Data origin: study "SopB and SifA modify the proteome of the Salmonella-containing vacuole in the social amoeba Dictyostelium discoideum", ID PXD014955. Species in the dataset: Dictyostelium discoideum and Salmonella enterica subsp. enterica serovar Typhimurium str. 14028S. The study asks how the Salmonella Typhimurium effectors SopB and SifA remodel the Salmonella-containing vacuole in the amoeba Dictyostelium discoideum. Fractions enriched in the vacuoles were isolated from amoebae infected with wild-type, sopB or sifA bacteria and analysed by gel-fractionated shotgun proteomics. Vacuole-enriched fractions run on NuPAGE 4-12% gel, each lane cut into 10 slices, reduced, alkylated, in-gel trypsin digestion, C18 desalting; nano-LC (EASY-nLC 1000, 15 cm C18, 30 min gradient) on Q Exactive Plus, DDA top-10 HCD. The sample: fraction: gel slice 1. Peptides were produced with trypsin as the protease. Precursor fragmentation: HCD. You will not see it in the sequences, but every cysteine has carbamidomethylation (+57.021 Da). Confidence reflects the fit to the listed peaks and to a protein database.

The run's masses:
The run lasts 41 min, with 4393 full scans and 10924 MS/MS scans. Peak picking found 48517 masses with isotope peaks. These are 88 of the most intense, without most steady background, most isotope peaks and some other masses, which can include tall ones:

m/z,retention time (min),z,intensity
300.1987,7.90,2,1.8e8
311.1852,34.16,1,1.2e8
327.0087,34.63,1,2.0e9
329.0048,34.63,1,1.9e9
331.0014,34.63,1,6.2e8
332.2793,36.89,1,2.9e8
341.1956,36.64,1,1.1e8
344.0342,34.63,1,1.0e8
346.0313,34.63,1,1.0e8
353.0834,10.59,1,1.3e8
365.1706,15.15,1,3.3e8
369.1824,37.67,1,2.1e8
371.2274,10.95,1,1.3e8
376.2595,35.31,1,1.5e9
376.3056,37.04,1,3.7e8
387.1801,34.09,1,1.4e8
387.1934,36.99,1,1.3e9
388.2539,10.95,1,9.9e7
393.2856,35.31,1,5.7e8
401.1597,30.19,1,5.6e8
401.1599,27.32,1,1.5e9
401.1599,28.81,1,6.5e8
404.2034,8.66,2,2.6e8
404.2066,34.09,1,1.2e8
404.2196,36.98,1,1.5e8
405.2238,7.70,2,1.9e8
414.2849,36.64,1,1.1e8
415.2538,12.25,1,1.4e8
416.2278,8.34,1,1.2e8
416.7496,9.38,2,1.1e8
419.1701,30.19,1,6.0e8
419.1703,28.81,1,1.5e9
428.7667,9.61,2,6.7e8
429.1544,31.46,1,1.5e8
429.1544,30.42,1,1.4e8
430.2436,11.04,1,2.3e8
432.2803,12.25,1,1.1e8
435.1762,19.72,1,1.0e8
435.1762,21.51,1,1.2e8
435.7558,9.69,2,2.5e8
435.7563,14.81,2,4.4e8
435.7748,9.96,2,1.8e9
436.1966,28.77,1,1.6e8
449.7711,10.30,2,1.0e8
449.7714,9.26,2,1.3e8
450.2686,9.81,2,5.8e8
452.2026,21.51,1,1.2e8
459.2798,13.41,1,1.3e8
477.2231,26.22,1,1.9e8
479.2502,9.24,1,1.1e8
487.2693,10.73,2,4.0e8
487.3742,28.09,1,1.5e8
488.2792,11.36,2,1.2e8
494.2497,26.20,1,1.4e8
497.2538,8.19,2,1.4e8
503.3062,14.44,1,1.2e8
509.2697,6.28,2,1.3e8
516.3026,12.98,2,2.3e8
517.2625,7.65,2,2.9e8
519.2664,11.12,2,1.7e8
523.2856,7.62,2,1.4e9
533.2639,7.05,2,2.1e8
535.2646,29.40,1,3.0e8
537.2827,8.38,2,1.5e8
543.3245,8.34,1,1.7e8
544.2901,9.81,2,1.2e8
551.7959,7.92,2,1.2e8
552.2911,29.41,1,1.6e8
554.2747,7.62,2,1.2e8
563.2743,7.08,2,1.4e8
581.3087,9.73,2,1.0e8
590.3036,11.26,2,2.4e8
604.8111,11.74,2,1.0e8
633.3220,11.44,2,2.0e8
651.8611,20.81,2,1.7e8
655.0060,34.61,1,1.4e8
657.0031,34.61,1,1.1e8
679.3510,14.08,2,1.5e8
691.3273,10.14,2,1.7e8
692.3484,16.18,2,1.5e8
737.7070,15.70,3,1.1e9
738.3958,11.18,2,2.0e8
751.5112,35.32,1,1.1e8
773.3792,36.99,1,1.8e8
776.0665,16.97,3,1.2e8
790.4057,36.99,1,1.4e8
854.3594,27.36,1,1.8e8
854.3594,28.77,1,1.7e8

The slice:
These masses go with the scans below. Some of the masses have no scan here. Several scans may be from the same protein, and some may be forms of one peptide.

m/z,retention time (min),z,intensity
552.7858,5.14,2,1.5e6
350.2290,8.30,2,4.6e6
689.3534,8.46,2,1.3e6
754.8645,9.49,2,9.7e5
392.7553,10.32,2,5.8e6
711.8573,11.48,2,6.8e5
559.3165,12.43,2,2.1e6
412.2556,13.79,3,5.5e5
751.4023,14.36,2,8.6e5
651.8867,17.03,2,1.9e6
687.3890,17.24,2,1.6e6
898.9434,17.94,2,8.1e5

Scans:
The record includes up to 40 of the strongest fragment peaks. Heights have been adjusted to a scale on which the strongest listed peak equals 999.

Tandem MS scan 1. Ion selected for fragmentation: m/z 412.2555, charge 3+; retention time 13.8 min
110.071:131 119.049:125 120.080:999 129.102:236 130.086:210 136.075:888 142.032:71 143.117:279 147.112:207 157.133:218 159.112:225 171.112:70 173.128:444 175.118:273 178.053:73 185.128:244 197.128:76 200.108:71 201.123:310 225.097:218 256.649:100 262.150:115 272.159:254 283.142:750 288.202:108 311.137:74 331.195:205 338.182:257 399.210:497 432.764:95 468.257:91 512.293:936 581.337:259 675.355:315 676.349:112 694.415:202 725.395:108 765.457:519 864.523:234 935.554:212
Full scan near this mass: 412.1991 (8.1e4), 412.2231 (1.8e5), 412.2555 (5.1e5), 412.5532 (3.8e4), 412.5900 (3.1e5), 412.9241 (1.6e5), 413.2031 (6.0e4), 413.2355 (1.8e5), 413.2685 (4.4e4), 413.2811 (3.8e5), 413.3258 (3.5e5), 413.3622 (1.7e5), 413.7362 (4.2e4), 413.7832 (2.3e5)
Peptide: VSLAVALLHSPK
Probability: 99%
Explained peaks: immonium H 110.071 | y1-H2O 129.102 | y1-NH3 130.086 | y1 147.112 | a2 159.112 | internal-SLA 272.159 | y3 331.195 | internal-LHS 338.182 | y8²⁺ 432.764 | y4 468.257 | y5 581.337 | y6 694.415 | y7 765.457 | y8 864.523 | y9 935.554

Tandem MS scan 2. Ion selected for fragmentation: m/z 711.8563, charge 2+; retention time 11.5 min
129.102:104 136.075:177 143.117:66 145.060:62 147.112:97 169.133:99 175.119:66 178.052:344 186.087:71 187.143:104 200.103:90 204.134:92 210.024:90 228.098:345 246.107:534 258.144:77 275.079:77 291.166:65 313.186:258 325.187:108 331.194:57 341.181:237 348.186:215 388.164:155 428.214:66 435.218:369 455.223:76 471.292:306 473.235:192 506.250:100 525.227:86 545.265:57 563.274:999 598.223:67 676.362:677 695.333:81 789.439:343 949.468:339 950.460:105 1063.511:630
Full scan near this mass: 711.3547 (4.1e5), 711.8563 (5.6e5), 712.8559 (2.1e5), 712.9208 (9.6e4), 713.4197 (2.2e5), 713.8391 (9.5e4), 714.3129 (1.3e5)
Peptide: SGTINCLIGASGSGK isolated at M+1
Probability: 99%
Explained peaks: y1-H2O 129.102 | b2 145.060 | y1 147.112 | y2 204.134 | b3-H2O 228.098 | b3 246.107 | internal-NC 275.079 | y3 291.166 | b4-H2O 341.181 | y4 348.186 | internal-INC 388.164 | y5 435.218 | b5-H2O 455.223 | b5 473.235 | y6 506.250 | y7-H2O 545.265 | y7 563.274 | y8 676.362 | y9 789.439 | y10 949.468 | y11 1063.511

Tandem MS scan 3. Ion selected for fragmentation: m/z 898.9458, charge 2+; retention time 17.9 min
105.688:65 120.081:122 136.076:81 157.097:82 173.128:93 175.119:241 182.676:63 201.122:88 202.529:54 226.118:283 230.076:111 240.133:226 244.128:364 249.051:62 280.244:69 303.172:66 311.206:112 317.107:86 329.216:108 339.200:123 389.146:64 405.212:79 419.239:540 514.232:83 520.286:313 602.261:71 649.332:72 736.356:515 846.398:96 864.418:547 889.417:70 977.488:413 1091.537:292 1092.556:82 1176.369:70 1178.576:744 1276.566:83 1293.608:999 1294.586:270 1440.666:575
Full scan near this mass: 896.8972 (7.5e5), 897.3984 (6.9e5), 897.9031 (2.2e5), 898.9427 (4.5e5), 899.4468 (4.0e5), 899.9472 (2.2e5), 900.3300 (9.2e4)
Peptide: VGSLFDSNLQSETPFR
Probability: 99%
Explained peaks: immonium F 120.081 | b2 157.097 | internal-SL-CO 173.128 | y1 175.119 | internal-SL 201.122 | b3-H2O 226.118 | b3 244.128 | internal-DSN 317.107 | b4-H2O 339.200 | internal-GSLF 405.212 | y3 419.239 | y4 520.286 | y5 649.332 | y6 736.356 | y7-H2O 846.398 | y7 864.418 | y8 977.488 | y9 1091.537 | y10 1178.576 | y11-NH3 1276.566 | y11 1293.608 | y12 1440.666

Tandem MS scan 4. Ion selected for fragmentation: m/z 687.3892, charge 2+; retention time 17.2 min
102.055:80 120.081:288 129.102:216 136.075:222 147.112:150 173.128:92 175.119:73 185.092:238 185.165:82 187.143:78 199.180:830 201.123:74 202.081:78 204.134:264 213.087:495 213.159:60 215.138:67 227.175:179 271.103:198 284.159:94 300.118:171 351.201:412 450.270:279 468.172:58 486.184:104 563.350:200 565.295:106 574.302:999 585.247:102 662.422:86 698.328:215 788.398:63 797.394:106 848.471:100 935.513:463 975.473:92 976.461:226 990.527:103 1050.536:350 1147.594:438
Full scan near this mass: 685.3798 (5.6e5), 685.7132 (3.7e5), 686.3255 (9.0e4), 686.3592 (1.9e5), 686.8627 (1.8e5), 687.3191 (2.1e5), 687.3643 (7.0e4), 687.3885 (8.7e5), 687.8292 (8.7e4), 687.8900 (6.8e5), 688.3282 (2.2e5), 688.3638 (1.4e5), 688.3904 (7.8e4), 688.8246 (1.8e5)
Peptide: LIPDSGEVLVFGK
Probability: 99%
Explained peaks: immonium E 102.055 | immonium F 120.081 | y1-H2O 129.102 | y1 147.112 | internal-PD-CO 185.092 | internal-VL-CO 185.165 | a2 199.180 | y2 204.134 | internal-PD 213.087 | internal-VL 213.159 | b2 227.175 | internal-PDS 300.118 | y3 351.201 | y4 450.270 | internal-PDSGE 486.184 | y5 563.350 | b6-H2O 565.295 | y11²⁺ 574.302 | internal-PDSGEV 585.247 | y6 662.422 | y8 848.471 | y9 935.513 | y10 1050.536 | y11 1147.594

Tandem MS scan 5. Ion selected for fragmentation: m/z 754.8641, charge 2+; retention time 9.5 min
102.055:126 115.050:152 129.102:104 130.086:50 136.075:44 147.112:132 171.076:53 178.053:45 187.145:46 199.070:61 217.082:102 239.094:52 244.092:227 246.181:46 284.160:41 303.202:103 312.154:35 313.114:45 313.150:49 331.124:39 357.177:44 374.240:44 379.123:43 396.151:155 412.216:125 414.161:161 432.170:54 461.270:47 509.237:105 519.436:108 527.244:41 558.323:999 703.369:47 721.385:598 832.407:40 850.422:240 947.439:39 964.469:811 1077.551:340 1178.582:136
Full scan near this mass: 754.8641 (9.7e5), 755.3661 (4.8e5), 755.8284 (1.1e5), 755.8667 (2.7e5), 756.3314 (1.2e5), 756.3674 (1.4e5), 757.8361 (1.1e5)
Peptide: GGESTINEYPSAGVK
Probability: 99%
Explained peaks: immonium E 102.055 | b2 115.050 | y1-H2O 129.102 | y1-NH3 130.086 | immonium Y 136.075 | y1 147.112 | internal-ES-H2O 199.070 | internal-ES 217.082 | b3 244.092 | y2 246.181 | y3 303.202 | b4-H2O 313.114 | internal-PSAG 313.150 | b4 331.124 | internal-INE 357.177 | y4 374.240 | internal-PSAGV 412.216 | b5-H2O 414.161 | b5 432.170 | y5 461.270 | b6-H2O 527.244 | y6 558.323 | y7-H2O 703.369 | y7 721.385 | y8-H2O 832.407 | y8 850.422 | y9-NH3 947.439 | y9 964.469 | y10 1077.551

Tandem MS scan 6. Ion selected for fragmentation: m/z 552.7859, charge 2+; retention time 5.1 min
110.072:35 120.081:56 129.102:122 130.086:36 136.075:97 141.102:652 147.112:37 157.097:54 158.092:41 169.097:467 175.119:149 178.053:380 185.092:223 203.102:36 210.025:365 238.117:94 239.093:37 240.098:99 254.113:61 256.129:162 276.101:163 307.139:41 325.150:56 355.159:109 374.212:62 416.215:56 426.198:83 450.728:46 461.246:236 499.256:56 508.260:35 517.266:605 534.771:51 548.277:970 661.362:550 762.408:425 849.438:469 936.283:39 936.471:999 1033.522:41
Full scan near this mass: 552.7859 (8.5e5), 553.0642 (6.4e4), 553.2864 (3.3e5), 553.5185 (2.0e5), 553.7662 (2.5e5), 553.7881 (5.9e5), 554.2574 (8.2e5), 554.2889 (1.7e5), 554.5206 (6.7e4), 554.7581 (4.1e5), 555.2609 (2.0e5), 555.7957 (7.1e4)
Peptide: APSSTISSGAAR
Probability: 99%
Explained peaks: a2 141.102 | internal-PS-CO 157.097 | y1-NH3 158.092 | b2 169.097 | y1 175.119 | internal-PS 185.092 | b3-H2O 238.117 | b3 256.129 | b4-H2O 325.150 | y4 374.212 | y9-H2O²⁺ 416.215 | b5-H2O 426.198 | y5 461.246 | y11-H2O²⁺ 508.260 | y11²⁺ 517.266 | y6 548.277 | y7 661.362 | y8 762.408 | y9 849.438 | y10 936.471 | y11 1033.522

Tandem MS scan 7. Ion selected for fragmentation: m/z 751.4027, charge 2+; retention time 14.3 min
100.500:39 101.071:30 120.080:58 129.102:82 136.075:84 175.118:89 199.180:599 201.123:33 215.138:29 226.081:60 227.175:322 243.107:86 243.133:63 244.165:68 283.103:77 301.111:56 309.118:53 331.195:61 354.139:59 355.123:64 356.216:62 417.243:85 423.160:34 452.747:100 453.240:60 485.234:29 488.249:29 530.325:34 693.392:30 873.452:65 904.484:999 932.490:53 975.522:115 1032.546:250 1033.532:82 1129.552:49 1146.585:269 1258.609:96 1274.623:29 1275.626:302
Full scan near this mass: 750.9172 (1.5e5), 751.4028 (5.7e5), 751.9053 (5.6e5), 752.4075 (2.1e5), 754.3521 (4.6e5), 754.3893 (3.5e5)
Peptide: ILENGAPNYLIER
Probability: 99%
Explained peaks: immonium Y 136.075 | y1 175.118 | a2 199.180 | internal-LE-CO 215.138 | b2 227.175 | internal-NGA 243.107 | internal-LE 243.133 | internal-ENG-H2O 283.103 | internal-ENG 301.111 | b3 356.216 | y3 417.243 | y7²⁺ 452.747 | internal-PNYL 488.249 | y4 530.325 | y5 693.392 | y7 904.484 | y8 975.522 | y9 1032.546 | y10-NH3 1129.552 | y10 1146.585 | y11-NH3 1258.609 | y11 1275.626

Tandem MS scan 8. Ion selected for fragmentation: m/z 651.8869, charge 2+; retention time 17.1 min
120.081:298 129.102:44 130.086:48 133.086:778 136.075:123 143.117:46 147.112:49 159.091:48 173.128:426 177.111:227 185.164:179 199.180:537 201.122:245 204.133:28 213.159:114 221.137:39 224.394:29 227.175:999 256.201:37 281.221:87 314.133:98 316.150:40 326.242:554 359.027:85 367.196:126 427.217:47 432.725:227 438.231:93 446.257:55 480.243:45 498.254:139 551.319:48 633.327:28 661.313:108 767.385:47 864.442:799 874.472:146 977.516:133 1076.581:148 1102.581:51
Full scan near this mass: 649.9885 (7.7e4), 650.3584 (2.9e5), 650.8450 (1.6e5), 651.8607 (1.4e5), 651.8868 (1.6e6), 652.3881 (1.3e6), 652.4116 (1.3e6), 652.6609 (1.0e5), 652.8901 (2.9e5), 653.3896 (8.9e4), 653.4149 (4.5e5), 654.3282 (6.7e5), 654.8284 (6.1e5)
Peptide: ILVIPSELAYGK
Probability: 99%
Explained peaks: y1-H2O 129.102 | y1-NH3 130.086 | immonium Y 136.075 | y1 147.112 | internal-LV-CO 185.164 | a2 199.180 | y2 204.133 | internal-LV 213.159 | b2 227.175 | internal-PSE 314.133 | b3 326.242 | y3 367.196 | internal-IPSE 427.217 | y8²⁺ 432.725 | y4 438.231 | internal-PSELA 498.254 | y5 551.319 | internal-PSELAY 661.313 | y7 767.385 | y8 864.442 | y9 977.516

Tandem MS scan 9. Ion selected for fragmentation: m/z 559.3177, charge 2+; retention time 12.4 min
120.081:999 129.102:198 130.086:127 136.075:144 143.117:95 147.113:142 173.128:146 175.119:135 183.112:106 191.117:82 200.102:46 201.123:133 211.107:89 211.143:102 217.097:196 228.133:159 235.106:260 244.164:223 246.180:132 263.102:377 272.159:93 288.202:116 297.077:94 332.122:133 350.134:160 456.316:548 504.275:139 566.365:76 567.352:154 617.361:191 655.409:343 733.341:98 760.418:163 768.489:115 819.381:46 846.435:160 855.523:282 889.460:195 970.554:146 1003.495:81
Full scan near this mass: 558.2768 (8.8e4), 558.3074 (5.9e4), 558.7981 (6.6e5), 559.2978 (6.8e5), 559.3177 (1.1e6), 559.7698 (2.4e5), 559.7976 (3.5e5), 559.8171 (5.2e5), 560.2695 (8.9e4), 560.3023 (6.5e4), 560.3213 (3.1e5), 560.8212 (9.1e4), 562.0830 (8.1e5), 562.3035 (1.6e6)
Peptide: FDSLAQPIVK
Probability: 99%
Explained peaks: immonium F 120.081 | y1-H2O 129.102 | y1-NH3 130.086 | y1 147.113 | internal-SL-CO 173.128 | internal-SL-H2O 183.112 | internal-AQ 200.102 | internal-SL 201.123 | internal-PI 211.143 | a2 235.106 | y2 246.180 | b2 263.102 | internal-SLA 272.159 | b3-H2O 332.122 | b3 350.134 | y4 456.316 | y5-NH3 567.352 | y6 655.409 | y7 768.489 | y8 855.523 | y9 970.554

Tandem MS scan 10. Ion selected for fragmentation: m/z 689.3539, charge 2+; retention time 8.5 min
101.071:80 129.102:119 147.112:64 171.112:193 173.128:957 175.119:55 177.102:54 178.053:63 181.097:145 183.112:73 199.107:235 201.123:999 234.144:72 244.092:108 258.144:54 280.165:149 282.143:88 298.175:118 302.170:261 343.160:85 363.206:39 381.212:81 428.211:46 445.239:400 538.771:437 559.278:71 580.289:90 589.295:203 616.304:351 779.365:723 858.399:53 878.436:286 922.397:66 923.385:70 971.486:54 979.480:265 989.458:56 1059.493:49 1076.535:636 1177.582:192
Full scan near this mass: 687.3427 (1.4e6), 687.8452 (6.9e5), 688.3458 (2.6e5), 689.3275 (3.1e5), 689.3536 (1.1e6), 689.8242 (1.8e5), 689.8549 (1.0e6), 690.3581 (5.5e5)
Peptide: TVTPTVYGNPNSK
Probability: 99%
Explained peaks: y1-H2O 129.102 | y1 147.112 | internal-TP-CO 171.112 | a2 173.128 | internal-TP-H2O 181.097 | b2-H2O 183.112 | internal-TP 199.107 | b2 201.123 | y2 234.144 | internal-VTP-H2O 280.165 | internal-VTP 298.175 | b3 302.170 | b4-H2O 381.212 | y4-NH3 428.211 | y4 445.239 | y10²⁺ 538.771 | y5 559.278 | y11-H2O²⁺ 580.289 | y11²⁺ 589.295 | y6 616.304 | y7 779.365 | y8 878.436 | y9 979.480 | y10 1076.535 | y11 1177.582

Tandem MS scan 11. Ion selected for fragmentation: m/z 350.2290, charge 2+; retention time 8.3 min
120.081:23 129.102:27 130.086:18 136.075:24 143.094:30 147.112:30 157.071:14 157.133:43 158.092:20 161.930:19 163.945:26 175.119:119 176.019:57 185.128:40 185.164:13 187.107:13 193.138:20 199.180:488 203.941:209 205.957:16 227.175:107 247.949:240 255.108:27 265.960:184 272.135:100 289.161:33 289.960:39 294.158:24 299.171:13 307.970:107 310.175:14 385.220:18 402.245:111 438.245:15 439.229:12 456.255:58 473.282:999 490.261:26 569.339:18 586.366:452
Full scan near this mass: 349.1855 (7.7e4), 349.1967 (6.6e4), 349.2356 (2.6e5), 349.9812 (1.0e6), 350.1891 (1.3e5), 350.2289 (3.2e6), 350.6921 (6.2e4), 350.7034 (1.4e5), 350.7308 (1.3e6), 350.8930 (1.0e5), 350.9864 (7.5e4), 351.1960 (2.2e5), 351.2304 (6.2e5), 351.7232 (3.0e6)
Peptide: LLAAGVR
Probability: 80%
Explained peaks: internal-LA-CO 157.133 | y1-NH3 158.092 | y1 175.119 | internal-LA 185.128 | a2 199.180 | b2 227.175 | internal-AAGV 299.171 | y4-NH3 385.220 | y4 402.245 | y5-NH3 456.255 | y5 473.282 | y6-NH3 569.339 | y6 586.366

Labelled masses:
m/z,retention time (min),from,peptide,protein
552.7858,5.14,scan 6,APSSTISSGAAR,Phospholipid-transporting ATPase (Q55E61)
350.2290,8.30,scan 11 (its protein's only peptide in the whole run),LLAAGVR (uncertain),"thiE, if the peptide is right (rests on one peptide)"
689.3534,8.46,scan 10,TVTPTVYGNPNSK,abcG20
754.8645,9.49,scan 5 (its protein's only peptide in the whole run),GGESTINEYPSAGVK,Uncharacterized protein (Q54FB1) (rests on one peptide)
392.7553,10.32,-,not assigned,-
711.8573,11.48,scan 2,SGTINCLIGASGSGK isolated at M+1,abcG20
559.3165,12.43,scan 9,FDSLAQPIVK,fkbp5
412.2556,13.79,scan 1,VSLAVALLHSPK,abcG20
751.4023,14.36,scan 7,ILENGAPNYLIER,abcG20
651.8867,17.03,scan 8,ILVIPSELAYGK,fkbp5
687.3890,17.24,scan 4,LIPDSGEVLVFGK,abcG20
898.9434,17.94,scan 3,VGSLFDSNLQSETPFR,fkbp5

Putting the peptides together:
- Scans 1, 2, 4, 7 and 10: 5 peptides of ABC transporter G family member 20 (abcG20, Q8T674). These scans cover residues 39-53, 64-76, 154-165, 222-234 and 507-519 of its 730 residues.
- Scans 3, 8 and 9: 3 peptides of FK506-binding protein 5 (fkbp5, Q54G21). These scans cover residues 195-210, 236-247 and 588-597 of its 1622 residues.